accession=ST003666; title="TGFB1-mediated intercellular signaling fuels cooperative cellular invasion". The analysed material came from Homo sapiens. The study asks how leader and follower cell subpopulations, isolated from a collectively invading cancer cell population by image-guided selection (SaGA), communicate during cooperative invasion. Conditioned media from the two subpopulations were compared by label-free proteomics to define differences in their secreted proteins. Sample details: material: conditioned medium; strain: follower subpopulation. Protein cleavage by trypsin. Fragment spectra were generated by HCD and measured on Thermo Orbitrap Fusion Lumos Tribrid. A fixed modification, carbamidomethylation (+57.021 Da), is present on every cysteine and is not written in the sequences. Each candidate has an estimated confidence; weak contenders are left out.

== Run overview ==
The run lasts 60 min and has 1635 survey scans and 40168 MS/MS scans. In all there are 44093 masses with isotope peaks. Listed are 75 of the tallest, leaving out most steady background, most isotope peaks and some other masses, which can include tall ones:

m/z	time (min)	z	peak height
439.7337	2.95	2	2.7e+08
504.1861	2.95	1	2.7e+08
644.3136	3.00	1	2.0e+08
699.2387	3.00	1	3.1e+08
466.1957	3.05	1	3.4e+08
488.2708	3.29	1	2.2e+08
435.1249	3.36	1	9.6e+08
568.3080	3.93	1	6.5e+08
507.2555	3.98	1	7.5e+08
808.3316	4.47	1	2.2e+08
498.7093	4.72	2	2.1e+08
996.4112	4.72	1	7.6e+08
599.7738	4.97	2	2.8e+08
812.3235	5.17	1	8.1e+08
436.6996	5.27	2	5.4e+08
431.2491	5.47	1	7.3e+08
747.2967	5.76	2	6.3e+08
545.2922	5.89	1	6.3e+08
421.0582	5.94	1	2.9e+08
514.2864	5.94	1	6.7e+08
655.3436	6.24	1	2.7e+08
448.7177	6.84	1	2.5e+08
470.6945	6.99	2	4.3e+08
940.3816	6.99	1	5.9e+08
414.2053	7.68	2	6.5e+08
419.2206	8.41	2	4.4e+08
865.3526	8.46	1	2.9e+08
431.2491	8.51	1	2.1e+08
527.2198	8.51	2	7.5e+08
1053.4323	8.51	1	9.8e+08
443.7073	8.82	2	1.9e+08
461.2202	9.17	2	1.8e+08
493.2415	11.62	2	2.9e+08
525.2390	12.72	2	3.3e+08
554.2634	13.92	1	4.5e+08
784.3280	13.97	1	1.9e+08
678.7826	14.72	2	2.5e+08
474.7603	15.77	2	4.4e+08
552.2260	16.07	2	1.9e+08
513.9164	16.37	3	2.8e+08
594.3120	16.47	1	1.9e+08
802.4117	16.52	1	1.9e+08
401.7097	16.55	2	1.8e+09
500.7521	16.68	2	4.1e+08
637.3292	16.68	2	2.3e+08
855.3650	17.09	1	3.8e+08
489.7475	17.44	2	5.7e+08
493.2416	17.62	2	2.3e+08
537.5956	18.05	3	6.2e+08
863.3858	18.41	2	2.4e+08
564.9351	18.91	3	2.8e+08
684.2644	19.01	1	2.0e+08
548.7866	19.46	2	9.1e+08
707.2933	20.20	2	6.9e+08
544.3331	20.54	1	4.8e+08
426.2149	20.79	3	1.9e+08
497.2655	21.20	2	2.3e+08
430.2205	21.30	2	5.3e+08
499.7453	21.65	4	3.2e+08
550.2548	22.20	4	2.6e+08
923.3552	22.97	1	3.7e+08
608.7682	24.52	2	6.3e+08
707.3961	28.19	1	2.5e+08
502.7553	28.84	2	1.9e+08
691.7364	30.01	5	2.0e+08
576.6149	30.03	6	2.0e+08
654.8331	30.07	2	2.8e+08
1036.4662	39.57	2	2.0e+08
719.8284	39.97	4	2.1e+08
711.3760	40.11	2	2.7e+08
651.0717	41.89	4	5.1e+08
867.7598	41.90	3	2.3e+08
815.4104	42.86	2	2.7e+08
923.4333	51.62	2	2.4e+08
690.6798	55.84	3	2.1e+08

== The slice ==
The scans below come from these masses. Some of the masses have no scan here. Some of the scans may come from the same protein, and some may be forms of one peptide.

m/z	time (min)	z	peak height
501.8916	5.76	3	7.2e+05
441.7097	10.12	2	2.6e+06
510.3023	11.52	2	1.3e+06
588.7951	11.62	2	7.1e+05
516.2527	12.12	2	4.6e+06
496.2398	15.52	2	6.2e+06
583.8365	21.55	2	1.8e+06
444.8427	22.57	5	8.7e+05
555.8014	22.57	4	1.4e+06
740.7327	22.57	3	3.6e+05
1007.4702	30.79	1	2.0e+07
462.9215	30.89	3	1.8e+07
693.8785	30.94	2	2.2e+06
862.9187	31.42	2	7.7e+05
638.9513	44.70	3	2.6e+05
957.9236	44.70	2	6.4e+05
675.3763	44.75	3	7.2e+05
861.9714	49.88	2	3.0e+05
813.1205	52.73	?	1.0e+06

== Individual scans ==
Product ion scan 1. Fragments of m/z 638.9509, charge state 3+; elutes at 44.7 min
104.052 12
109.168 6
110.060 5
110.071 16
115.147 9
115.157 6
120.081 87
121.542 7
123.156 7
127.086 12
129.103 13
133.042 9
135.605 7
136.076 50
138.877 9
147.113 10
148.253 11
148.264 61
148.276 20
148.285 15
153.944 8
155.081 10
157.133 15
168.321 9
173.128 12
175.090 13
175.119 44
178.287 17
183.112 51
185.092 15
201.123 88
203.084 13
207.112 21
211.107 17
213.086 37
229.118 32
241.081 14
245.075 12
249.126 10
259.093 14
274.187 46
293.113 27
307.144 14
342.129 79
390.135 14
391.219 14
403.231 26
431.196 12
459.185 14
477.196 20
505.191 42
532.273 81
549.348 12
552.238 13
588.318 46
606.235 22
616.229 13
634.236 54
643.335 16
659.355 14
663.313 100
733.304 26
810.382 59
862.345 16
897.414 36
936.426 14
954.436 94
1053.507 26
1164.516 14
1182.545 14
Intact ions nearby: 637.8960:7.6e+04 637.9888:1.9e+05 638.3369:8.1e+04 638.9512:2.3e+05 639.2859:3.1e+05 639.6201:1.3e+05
Assignments: y1 +R at 175.119; y2 +V at 274.187; y3 +E at 403.231; y4 +E at 532.273; y5 +M at 663.313; y6 +F at 810.382; y7 +S at 897.414; y8 +G at 954.436; y9 +V at 1053.507; y10 +E at 1182.545; b2 +EV at 229.118; b6 at 733.304; b7 +E at 862.345; y8-H2O at 936.426; b2-H2O at 211.107; a2 at 201.123; int(PD-CO) at 185.092; int(PD) at 213.086; int(EE-H2O) at 241.081; int(DE) at 245.075; int(EE) at 259.093; int(EY) at 293.113; int(PDE) at 342.129; int(MEE) at 390.135; int(PDEY) at 505.191; int(PDEYE) at 634.236; imm M at 104.052; imm F at 120.081; imm Y at 136.076
Proposed peptide: EVPDEYEVGSFMEEVR
Confidence: 0.99

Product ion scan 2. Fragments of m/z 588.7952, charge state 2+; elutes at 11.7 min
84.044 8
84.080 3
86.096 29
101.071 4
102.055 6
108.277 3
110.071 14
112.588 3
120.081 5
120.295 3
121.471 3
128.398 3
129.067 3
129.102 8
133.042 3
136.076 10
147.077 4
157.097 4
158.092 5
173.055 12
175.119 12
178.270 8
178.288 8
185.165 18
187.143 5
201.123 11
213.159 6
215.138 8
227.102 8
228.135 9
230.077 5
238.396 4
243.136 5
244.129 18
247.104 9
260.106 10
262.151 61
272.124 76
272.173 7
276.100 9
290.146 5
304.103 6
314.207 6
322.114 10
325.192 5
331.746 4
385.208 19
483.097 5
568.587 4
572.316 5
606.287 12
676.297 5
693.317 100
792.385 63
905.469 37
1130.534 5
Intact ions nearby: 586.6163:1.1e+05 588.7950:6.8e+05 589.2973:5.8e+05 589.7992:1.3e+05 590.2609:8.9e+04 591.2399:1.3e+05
Assignments: y1 +R at 175.119; y2 +S at 262.151; y5 +TQD at 606.287; y6 +S at 693.317; y7 +V at 792.385; y8 +L at 905.469; b2 +DG at 173.055; b3 +V at 272.124; b4 +L at 385.208; y1-NH3 at 158.092; a3 at 244.129; int(GV-CO) at 129.102; int(GV) at 157.097; int(VL-CO) at 185.165; int(VL) at 213.159; imm Q-NH3 at 84.044; imm L/I at 86.096; imm Q at 101.071
Proposed peptide: DGVLVSTQDSR
Confidence: 0.99

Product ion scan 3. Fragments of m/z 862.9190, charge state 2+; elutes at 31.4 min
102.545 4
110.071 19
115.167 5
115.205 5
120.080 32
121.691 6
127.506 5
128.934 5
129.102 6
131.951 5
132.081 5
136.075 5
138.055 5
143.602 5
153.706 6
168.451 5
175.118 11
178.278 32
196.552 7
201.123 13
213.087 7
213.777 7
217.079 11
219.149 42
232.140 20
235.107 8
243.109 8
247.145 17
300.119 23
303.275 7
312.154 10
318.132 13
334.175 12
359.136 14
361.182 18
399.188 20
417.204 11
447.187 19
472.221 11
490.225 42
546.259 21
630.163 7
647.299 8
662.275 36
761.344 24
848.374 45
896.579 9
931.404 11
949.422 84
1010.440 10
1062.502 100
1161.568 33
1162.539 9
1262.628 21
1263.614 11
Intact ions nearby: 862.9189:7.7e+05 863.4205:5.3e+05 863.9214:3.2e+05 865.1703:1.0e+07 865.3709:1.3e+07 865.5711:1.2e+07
Assignments: y1 +R at 175.118; y2 +G at 232.140; y3 +E at 361.182; y4 +E at 490.225; y6 +GD at 662.275; y7 +V at 761.344; y8 +S at 848.374; y9 +T at 949.422; y10 +I at 1062.502; y11 +V at 1161.568; y12 +T at 1262.628; b2 +VF at 247.145; b3 +S at 334.175; y4-H2O at 472.221; y9-H2O at 931.404; b5-H2O at 546.259; a2 at 219.149; int(TV) at 201.123; int(SE) at 217.079; int(FS) at 235.107; int(SET-H2O) at 300.119; int(SET) at 318.132; imm F at 120.080
Proposed peptide: VFSETVITSVGDEEGR
Confidence: 0.99

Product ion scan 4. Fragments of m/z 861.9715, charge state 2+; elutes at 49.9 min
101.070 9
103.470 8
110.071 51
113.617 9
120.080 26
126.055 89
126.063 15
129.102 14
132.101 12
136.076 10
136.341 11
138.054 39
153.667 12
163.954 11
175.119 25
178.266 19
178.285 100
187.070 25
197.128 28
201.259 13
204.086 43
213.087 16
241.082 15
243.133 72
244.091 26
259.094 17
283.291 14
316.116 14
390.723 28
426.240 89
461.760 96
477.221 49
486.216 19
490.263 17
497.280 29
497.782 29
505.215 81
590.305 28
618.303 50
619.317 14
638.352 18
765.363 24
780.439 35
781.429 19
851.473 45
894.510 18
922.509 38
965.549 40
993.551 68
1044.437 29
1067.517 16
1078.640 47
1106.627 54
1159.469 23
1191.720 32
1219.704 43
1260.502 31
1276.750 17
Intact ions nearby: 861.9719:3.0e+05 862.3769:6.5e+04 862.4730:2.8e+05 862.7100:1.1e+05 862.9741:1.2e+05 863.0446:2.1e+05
Assignments: y1 +I at 132.101; b6 at 638.352; b8 +AA at 780.439; b9 +A at 851.473; b9++ at 426.240; b10 +A at 922.509; b10++ at 461.760; b11 +A at 993.551; b11++ at 497.280; b12 +L at 1106.627; b13 +L at 1219.704; b14 +G at 1276.750; y2-H2O at 243.133; y5-H2O at 486.216; a10 at 894.510; a11 at 965.549; a12 at 1078.640; a13 at 1191.720; int(GGE) at 244.091; int(GEE) at 316.116; b11++ isotope at 497.782
Proposed peptide: ALREPAAAAAALLGGEEI
Confidence: 0.99

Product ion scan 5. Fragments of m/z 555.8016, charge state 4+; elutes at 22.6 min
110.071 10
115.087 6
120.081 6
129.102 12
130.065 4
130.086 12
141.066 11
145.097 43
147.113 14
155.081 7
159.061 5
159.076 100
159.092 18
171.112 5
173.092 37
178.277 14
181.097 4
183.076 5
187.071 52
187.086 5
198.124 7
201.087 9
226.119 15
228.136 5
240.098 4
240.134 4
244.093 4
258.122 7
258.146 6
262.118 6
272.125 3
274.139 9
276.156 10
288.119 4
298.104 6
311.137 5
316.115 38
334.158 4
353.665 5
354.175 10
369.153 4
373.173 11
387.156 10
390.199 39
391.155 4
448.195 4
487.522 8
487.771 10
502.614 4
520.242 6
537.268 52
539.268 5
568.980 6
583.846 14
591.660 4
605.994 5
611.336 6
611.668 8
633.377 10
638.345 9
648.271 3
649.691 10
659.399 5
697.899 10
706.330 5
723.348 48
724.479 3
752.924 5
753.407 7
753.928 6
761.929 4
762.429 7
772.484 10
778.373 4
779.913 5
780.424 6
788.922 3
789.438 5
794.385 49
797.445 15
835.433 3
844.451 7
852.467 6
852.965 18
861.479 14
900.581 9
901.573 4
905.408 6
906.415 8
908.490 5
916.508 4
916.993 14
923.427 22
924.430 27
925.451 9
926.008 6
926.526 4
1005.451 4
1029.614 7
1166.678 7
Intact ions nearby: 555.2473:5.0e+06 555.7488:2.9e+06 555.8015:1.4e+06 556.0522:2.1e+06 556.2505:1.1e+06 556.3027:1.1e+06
Assignments: y1 +K at 147.113; y5 at 659.399; y6 +L at 772.484; y7 +K at 900.581; y8 +E at 1029.614; y9 +H at 1166.678; y9++ at 583.846; y10++ +V at 633.377; y11++ +E at 697.899; y12++ +Q at 761.929; y13++ +A at 797.445; y14++ +Q at 861.479; y16+++ +PQ at 649.691; y16++++ at 487.522; b2 +TA at 173.092; b3 +T at 274.139; y1-H2O at 129.102; y1-NH3 at 130.086; y12-H2O++ at 752.924; y14-H2O++ at 852.467; y14-NH3++ at 852.965; y15-H2O++ at 916.508; y15-NH3++ at 916.993; b2-H2O at 155.081; a2 at 145.097; int(PQQ) at 354.175; imm H at 110.071; imm W at 159.092; y16++++ isotope at 487.771; y12++ isotope at 762.429
Proposed peptide: TATPQQAQEVHEKLRGWLK
Confidence: 0.99

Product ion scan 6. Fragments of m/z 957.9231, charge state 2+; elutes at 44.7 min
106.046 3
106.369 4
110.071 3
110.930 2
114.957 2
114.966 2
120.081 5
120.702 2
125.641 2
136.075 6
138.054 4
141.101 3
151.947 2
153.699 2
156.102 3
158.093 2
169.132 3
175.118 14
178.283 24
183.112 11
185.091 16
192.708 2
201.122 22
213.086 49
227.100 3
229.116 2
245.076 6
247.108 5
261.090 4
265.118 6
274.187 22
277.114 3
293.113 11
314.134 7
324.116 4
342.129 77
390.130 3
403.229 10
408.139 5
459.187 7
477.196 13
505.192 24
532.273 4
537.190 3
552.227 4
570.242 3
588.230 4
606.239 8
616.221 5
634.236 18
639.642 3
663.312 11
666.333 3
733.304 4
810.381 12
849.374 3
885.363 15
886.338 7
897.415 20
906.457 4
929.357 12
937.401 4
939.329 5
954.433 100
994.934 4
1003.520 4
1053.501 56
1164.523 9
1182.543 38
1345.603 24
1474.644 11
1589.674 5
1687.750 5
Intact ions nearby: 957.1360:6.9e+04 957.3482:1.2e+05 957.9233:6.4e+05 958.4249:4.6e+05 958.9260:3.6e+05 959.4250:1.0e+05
Same neutral mass as scan 1, in a different charge state and at about the same time. The peaks in common include that scan's y3, y4, y5, y6, y7, y8, y9 and y10.
Assignments: y1 +R at 175.118; y2 +V at 274.187; y3 +E at 403.229; y4 +E at 532.273; y5 +M at 663.312; y6 +F at 810.381; y7 +S at 897.415; y8 +G at 954.433; y9 +V at 1053.501; y10 +E at 1182.543; y11 +Y at 1345.603; y12 +E at 1474.644; y13 +D at 1589.674; b2 +EV at 229.116; b5 +PDE at 570.242; b6 +Y at 733.304; y1-NH3 at 158.093; y8-NH3 at 937.401; y10-H2O at 1164.523; b5-H2O at 552.227; a2 at 201.122; int(PD-CO) at 185.091; int(PD) at 213.086; int(DE) at 245.076; int(ME) at 261.090; int(EY-CO) at 265.118; int(EY) at 293.113; int(PDE-H2O) at 324.116; int(PDE) at 342.129; int(MEE) at 390.130; int(DEY) at 408.139; int(PDEY) at 505.192; int(PDEYE) at 634.236; imm F at 120.081; imm Y at 136.075
Proposed peptide: EVPDEYEVGSFMEEVR
Confidence: 0.99

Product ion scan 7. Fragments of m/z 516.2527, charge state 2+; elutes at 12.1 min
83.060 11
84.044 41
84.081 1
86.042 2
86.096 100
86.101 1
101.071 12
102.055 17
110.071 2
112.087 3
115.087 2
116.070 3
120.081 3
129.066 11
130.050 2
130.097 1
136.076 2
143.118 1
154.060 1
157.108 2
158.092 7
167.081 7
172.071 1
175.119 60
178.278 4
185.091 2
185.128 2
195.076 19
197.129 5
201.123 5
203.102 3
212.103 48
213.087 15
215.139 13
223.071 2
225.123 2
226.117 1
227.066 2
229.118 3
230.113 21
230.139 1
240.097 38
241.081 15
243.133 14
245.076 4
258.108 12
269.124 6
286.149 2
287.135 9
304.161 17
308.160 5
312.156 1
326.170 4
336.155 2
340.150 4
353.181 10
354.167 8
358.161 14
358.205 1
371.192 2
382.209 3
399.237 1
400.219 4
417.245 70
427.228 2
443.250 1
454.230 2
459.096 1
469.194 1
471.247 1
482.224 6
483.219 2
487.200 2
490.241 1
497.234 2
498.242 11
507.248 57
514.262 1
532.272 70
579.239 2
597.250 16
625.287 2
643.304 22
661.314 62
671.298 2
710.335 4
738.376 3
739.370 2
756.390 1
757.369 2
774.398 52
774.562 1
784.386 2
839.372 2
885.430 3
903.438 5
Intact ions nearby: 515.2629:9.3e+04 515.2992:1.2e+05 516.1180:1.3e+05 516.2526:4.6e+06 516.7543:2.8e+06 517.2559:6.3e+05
Assignments: y1 +R at 175.119; y2 +E at 304.161; y3 +L at 417.245; y4 +D at 532.272; y5 +E at 661.314; y6 +L at 774.398; y7 +E at 903.438; b2 +QE at 258.108; b3 +L at 371.192; y1-H2O at 157.108; y1-NH3 at 158.092; y2-H2O at 286.149; y2-NH3 at 287.135; y3-H2O at 399.237; y3-NH3 at 400.219; y4-H2O at 514.262; y5-H2O at 643.304; y6-H2O at 756.390; y6-NH3 at 757.369; y7-H2O at 885.430; b2-H2O at 240.097; b2-NH3 at 241.081; b3-H2O at 353.181; b3-NH3 at 354.167; b4-H2O at 482.224; b5-H2O at 597.250; b6-H2O at 710.335; b7-H2O at 839.372; a1 at 101.071; a2 at 230.113; precursor-H2O++ at 507.248; int(DL-CO) at 201.123; int(EL-CO) at 215.139; int(EL-H2O) at 225.123; int(ED-H2O) at 227.066; int(DL) at 229.118; int(EL) at 243.133; int(ED) at 245.076; int(LED-H2O) at 340.150; int(LED) at 358.161; int(LEDL) at 471.247; int(ELED) at 487.200; imm E-H2O at 84.044; imm L/I at 86.096; imm E at 102.055; imm R-NH3 at 112.087
Proposed peptide: QELEDLER
Confidence: 0.99

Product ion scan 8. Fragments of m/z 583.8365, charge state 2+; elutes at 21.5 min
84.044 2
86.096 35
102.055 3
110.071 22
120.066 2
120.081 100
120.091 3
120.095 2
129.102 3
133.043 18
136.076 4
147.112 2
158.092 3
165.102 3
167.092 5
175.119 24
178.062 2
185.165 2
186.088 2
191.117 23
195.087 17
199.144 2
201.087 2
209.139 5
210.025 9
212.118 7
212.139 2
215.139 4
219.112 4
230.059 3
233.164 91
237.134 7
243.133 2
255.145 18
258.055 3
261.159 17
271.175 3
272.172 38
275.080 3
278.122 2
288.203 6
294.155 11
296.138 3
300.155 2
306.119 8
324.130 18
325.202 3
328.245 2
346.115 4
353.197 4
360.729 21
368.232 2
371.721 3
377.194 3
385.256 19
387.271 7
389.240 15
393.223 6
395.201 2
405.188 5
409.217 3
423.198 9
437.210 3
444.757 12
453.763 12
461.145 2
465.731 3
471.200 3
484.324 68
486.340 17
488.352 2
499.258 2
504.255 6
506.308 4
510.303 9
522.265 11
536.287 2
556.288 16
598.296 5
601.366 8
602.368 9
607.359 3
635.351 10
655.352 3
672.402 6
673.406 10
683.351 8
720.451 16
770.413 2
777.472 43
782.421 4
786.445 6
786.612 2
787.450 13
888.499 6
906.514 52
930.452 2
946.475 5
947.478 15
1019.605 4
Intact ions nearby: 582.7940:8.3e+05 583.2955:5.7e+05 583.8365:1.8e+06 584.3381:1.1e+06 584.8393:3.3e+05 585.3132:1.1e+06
Assignments: y1 +R at 175.119; y2 +P at 272.172; y3 +I at 385.256; y4 +V at 484.324; y6 +HV at 720.451; y6++ at 360.729; y7 +G at 777.472; y7++ at 389.240; y8 +E at 906.514; y8++ at 453.763; y9 +I at 1019.605; y9++ at 510.303; b2 +FI at 261.159; b6 at 683.351; b7 +V at 782.421; y1-NH3 at 158.092; y2-NH3 at 255.145; y3-NH3 at 368.232; y8-H2O at 888.499; y8-H2O++ at 444.757; a2 at 233.164; a6 at 655.352; int(GH-CO) at 167.092; int(GH) at 195.087; int(VV) at 199.144; int(HV-CO) at 209.139; int(IE-CO) at 215.139; int(HV) at 237.134; int(IE) at 243.133; int(GHV) at 294.155; int(IEG) at 300.155; int(EGH-H2O) at 306.119; int(EGH) at 324.130; int(GHVV) at 393.223; int(EGHV) at 423.198; imm E-H2O at 84.044; imm L/I at 86.096; imm E at 102.055; imm H at 110.071; imm F at 120.081
Proposed peptide: FIEGHVVIPR
Confidence: 0.99

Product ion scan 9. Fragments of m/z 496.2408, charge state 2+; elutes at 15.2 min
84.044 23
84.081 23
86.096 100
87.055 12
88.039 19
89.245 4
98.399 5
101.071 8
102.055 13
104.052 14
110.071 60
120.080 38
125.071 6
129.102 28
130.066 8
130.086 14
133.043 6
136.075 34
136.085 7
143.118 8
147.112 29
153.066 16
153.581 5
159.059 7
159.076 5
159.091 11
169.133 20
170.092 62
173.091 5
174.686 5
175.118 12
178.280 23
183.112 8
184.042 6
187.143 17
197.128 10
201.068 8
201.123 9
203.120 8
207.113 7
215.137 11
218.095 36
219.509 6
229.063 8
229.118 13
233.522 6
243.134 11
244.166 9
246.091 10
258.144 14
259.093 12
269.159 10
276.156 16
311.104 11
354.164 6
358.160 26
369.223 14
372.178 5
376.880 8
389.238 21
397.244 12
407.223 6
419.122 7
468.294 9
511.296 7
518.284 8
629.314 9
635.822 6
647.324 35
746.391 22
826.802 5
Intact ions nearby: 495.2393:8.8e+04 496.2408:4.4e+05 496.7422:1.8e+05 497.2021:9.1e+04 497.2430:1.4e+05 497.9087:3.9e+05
Assignments: y1 +K at 147.112; y2 +E at 276.156; y3 +L at 389.238; y4 +E at 518.284; y5 +E at 647.324; y6 +V at 746.391; b2 +NM at 246.091; y1-H2O at 129.102; y1-NH3 at 130.086; y2-H2O at 258.144; y5-H2O at 629.314; b2-NH3 at 229.063; a1 at 87.055; a2 at 218.095; int(EEL-H2O) at 354.164; int(VEE) at 358.160; int(EEL) at 372.178; imm E-H2O at 84.044; imm K-NH3 at 84.081; imm L/I at 86.096; imm E at 102.055; imm M at 104.052
Proposed peptide: NMVEELEK
Confidence: 0.99

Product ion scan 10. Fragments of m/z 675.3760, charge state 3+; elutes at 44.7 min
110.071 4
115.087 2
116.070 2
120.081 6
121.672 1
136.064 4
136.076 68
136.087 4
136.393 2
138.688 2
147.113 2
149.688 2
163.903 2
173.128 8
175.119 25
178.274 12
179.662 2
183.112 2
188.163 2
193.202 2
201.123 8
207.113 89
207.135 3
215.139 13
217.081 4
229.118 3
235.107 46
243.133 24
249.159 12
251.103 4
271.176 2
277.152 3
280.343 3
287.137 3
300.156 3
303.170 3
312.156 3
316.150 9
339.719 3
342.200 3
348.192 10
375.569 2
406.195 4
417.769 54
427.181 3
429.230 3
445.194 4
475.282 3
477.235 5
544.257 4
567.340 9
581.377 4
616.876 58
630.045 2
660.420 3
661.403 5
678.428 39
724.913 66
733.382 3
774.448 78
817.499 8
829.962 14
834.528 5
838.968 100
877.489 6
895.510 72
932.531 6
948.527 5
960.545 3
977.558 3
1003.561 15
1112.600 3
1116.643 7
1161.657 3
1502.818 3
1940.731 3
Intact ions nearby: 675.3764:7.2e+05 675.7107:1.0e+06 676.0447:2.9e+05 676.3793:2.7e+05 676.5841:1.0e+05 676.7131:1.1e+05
Assignments: y1 +R at 175.119; y5 at 581.377; y6 +P at 678.428; y6++ at 339.719; y7 +R at 834.528; y7++ at 417.769; y8++ +D at 475.282; y10++ +IA at 567.340; y11++ +V at 616.876; y13++ +TD at 724.913; y14++ +V at 774.448; y15++ +E at 838.968; y16++ +L at 895.510; b2 +AY at 235.107; b3 +L at 348.192; b4 +E at 477.235; y2-NH3 at 271.176; y6-NH3 at 661.403; y7-NH3 at 817.499; y8-NH3 at 932.531; y9-NH3 at 1003.561; y10-NH3 at 1116.643; y15-H2O++ at 829.962; a2 at 207.113; int(VT-CO) at 173.128; int(VT-H2O) at 183.112; int(VT) at 201.123; int(LE-CO) at 215.139; int(TD) at 217.081; int(EV) at 229.118; int(LE) at 243.133; int(YL-CO) at 249.159; int(YL) at 277.152; int(IAD) at 300.156; int(VTD) at 316.150; int(LEV) at 342.200; int(YLE) at 406.195; int(EVTD) at 445.194; imm Y at 136.076
Proposed peptide: AYLEVTDVIADRPPPVIR
Confidence: 0.99

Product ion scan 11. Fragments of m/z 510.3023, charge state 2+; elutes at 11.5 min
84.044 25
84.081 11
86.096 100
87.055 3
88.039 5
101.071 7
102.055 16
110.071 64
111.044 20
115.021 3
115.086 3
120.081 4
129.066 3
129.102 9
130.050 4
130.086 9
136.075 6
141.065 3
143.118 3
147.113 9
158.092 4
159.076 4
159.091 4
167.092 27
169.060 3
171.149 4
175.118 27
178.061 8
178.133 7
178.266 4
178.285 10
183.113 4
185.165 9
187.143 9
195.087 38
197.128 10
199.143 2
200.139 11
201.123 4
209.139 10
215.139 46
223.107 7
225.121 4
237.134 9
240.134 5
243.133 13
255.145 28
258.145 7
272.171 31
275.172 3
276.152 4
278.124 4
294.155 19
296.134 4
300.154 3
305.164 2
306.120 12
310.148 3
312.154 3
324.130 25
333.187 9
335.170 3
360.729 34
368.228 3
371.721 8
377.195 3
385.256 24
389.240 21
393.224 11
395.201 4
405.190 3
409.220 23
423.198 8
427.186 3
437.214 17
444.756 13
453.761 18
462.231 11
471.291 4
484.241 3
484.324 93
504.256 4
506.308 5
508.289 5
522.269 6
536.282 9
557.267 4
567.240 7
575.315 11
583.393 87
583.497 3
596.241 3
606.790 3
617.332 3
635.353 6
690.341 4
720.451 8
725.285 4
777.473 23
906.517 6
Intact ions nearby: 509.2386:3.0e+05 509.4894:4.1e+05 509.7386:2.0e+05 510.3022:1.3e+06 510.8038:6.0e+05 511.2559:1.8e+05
Compared with scan 8, this peptide measures about 147.07 Da lighter. Shared peaks include scan 8's y3, y4, y6, y6++, y7, y7++, y8 and y8++. Shifted by that mass: scan 8's b6 to 536.282 (b5 here), b7 to 635.353 (b6 here).
Assignments: y1 +R at 175.118; y2 +P at 272.171; y3 +I at 385.256; y4 +V at 484.324; y5 +V at 583.393; y6 +H at 720.451; y6++ at 360.729; y7 +G at 777.473; y7++ at 389.240; y8 +E at 906.517; y8++ at 453.761; b2 +IE at 243.133; b3 +G at 300.154; b4 +H at 437.214; b5 +V at 536.282; b6 +V at 635.353; y1-NH3 at 158.092; y2-NH3 at 255.145; y3-NH3 at 368.228; y8-H2O++ at 444.756; b2-H2O at 225.121; a2 at 215.139; a4 at 409.220; a5 at 508.289; int(GH-CO) at 167.092; int(VV-CO) at 171.149; int(GH) at 195.087; int(VV) at 199.143; int(HV-CO) at 209.139; int(HV) at 237.134; int(GHV) at 294.155; int(EGH-H2O) at 306.120; int(EGH) at 324.130; int(GHVV) at 393.224; int(EGHV) at 423.198; imm E-H2O at 84.044; imm L/I at 86.096; imm E at 102.055; imm H at 110.071
Proposed peptide: IEGHVVIPR
Confidence: 0.99

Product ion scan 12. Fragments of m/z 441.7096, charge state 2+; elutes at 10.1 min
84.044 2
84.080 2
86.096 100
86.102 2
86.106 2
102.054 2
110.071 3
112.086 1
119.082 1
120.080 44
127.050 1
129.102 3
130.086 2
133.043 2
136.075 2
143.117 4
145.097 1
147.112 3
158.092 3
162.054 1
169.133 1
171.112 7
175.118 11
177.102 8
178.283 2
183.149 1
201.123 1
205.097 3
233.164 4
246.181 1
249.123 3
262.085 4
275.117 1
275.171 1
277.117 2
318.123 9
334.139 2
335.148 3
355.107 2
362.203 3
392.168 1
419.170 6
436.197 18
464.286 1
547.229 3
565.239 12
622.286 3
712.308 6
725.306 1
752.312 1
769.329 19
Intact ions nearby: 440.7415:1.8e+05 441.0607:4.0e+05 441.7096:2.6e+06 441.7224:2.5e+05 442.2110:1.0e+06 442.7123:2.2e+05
Assignments: y1 +R at 175.118; y2 +C at 335.148; y3 +T at 436.197; y4 +E at 565.239; y5 +F at 712.308; y6 +G at 769.329; b2 +IG at 171.112; y1-NH3 at 158.092; y2-NH3 at 318.123; y3-NH3 at 419.170; y4-H2O at 547.229; a2 at 143.117; int(GF-CO) at 177.102; int(GF) at 205.097; int(FE-CO) at 249.123; int(TC) at 262.085; int(FE) at 277.117; int(GFE) at 334.139; imm E-H2O at 84.044; imm L/I at 86.096; imm E at 102.054; imm R-NH3 at 112.086; imm F at 120.080; imm C(cam) at 133.043
Proposed peptide: IGFETCR
Confidence: 0.99

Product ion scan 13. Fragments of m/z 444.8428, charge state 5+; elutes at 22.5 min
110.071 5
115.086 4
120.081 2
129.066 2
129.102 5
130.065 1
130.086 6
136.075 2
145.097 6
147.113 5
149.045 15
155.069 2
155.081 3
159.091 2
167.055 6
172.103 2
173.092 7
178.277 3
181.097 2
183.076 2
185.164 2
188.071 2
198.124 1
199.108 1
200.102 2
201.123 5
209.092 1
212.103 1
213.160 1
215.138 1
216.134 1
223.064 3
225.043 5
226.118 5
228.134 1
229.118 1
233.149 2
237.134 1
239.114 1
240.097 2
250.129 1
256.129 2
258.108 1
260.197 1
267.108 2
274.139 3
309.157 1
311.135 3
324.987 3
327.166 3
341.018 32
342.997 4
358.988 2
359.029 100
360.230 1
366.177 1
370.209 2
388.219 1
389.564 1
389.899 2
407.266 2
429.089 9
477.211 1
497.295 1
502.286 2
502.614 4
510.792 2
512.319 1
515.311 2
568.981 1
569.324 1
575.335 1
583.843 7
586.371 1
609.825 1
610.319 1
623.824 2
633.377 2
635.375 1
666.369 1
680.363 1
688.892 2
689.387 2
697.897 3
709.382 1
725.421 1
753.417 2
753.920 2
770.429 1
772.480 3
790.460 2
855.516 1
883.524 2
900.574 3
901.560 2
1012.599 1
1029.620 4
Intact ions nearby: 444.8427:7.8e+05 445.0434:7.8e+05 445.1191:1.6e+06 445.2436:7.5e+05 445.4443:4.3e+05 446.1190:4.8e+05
The same neutral mass as scan 5, at another charge and at about the same time. Recurring here: scan 5's b3, y1, y6, y7, y8, y9++, y10++ and y11++.
Assignments: y1 +K at 147.113; y2 +L at 260.197; y6 at 772.480; y7 +K at 900.574; y8 +E at 1029.620; y8++ at 515.311; y9++ +H at 583.843; y9+++ at 389.564; y10++ +V at 633.377; y11++ +E at 697.897; b2 +TA at 173.092; b3 +T at 274.139; y1-H2O at 129.102; y1-NH3 at 130.086; y8-NH3 at 1012.599; y11-H2O++ at 688.892; y11-NH3++ at 689.387; y12-NH3++ at 753.417; b2-H2O at 155.081; b3-H2O at 256.129; a2 at 145.097; int(TPQ-H2O) at 309.157; int(TPQ) at 327.166; int(EVH) at 366.177; imm H at 110.071; imm W at 159.091; y12-NH3++ isotope at 753.920
Proposed peptide: TATPQQAQEVHEKLRGWLK
Confidence: 0.99

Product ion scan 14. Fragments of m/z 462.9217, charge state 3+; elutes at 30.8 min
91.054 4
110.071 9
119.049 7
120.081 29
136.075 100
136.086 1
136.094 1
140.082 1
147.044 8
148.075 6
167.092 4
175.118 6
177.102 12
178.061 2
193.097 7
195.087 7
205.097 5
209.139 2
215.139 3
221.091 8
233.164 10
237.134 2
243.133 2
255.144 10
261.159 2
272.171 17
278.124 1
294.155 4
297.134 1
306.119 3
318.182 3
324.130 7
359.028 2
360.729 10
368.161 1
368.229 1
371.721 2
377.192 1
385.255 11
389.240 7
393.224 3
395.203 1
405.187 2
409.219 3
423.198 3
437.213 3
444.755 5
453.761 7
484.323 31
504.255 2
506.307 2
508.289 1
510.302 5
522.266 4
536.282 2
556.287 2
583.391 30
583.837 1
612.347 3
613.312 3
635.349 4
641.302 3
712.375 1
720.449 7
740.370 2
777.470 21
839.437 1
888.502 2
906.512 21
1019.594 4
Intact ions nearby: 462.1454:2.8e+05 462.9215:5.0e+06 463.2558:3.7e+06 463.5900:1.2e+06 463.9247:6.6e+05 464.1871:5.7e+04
Compared with scan 8, the neutral mass is about 220.08 Da heavier. The peaks in common include scan 8's y6, y6++, y7, y7++, y8, y8++, y9 and y9++.
Assignments: y1 +R at 175.118; y2 +P at 272.171; y3 +I at 385.255; y4 +V at 484.323; y5 +V at 583.391; y6 +H at 720.449; y6++ at 360.729; y7 +G at 777.470; y7++ at 389.240; y8 +E at 906.512; y8++ at 453.761; y9 +I at 1019.594; y9++ at 510.302; y10++ +F at 583.837; y11++ +G at 612.347; b2 +YG at 221.091; b3 +F at 368.161; y2-NH3 at 255.144; y3-NH3 at 368.229; y8-H2O at 888.502; y8-H2O++ at 444.755; a2 at 193.097; int(GH-CO) at 167.092; int(GF-CO) at 177.102; int(GH) at 195.087; int(GF) at 205.097; int(HV-CO) at 209.139; int(IE-CO) at 215.139; int(FI-CO) at 233.164; int(HV) at 237.134; int(IE) at 243.133; int(FI) at 261.159; int(GHV) at 294.155; int(EGH-H2O) at 306.119; int(GFI) at 318.182; int(EGH) at 324.130; int(GHVV) at 393.224; int(EGHV) at 423.198; int(IEGH) at 437.213; imm H at 110.071; imm F at 120.081; imm Y at 136.075
Proposed peptide: YGFIEGHVVIPR
Confidence: 0.99

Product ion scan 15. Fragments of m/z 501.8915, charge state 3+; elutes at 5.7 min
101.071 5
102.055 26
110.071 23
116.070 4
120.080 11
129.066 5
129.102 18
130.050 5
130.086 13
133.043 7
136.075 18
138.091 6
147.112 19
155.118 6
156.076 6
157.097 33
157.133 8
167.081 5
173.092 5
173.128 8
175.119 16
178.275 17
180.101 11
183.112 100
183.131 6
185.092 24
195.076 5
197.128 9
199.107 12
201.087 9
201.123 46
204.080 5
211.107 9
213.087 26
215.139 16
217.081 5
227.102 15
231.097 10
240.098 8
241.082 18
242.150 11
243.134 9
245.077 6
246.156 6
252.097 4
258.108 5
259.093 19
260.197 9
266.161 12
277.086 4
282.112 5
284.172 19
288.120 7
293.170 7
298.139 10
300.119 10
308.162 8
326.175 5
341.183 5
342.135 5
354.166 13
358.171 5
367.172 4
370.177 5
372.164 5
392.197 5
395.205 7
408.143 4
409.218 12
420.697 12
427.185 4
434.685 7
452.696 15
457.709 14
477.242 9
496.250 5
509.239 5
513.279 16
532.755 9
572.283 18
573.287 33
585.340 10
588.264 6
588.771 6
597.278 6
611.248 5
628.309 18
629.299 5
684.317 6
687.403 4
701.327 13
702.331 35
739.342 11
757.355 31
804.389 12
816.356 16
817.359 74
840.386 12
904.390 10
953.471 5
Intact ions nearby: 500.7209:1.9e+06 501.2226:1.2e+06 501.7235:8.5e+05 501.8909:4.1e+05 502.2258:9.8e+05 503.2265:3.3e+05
Assignments: y1 +K at 147.112; y2 +H at 284.172; y4 +TQ at 513.279; y5 +D at 628.309; y6 +E at 757.355; y7 +M[+15.9949] at 904.390; y7++ at 452.696; y8++ +L at 509.239; y1-H2O at 129.102; y1-NH3 at 130.086; y2-H2O at 266.161; y3-NH3 at 395.205; y4-NH3 at 496.250; y6-H2O at 739.342; y6-H2O++ at 370.177; y7-CH4SO at 840.386; y7-CH4SO++ at 420.697; y8-CH4SO at 953.471; y8-CH4SO++ at 477.242; b2-H2O at 211.107; a1 at 102.055; a2 at 201.123; int(TQH) at 367.172; imm Q at 101.071; imm H at 110.071
Proposed peptide: EVEELM[+15.9949]EDTQHK
Confidence: 0.98

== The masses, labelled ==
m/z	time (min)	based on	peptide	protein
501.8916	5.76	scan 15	EVEELM[+15.9949]EDTQHK	DKK3
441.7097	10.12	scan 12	IGFETCR	CD44
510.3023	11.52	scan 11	IEGHVVIPR	CD44
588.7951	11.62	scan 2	DGVLVSTQDSR	ROBO1
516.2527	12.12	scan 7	QELEDLER	DKK3
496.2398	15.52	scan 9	NMVEELEK	KARS1
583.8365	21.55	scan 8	FIEGHVVIPR	CD44
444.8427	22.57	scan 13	TATPQQAQEVHEKLRGWLK	TPI1
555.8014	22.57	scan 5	TATPQQAQEVHEKLRGWLK	TPI1
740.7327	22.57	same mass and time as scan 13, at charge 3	TATPQQAQEVHEKLRGWLK	TPI1
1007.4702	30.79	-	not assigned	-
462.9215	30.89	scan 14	YGFIEGHVVIPR	CD44
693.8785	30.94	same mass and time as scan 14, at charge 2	YGFIEGHVVIPR	CD44
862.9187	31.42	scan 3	VFSETVITSVGDEEGR	DKK3
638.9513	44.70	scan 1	EVPDEYEVGSFMEEVR	DKK3
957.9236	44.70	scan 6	EVPDEYEVGSFMEEVR	DKK3
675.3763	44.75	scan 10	AYLEVTDVIADRPPPVIR	ROBO1
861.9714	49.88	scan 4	ALREPAAAAAALLGGEEI	DKK3
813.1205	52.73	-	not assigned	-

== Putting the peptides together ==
- Scans 1, 3, 4, 6, 7 and 15: 5 peptides of Dickkopf-related protein 3 (DKK3, Q9UBP4). These scans cover residues 53-64, 127-142, 303-326 and 333-350 of its 350 residues.
- Scans 2 and 10: 2 peptides of Roundabout homolog 1 (ROBO1, Q9Y6N7). These scans cover residues 441-458 and 491-501 of its 1651 residues.
- Scans 8, 11, 12 and 14: 4 peptides of CD44 antigen (CD44, P16070). These scans cover residues 72-90 of its 742 residues.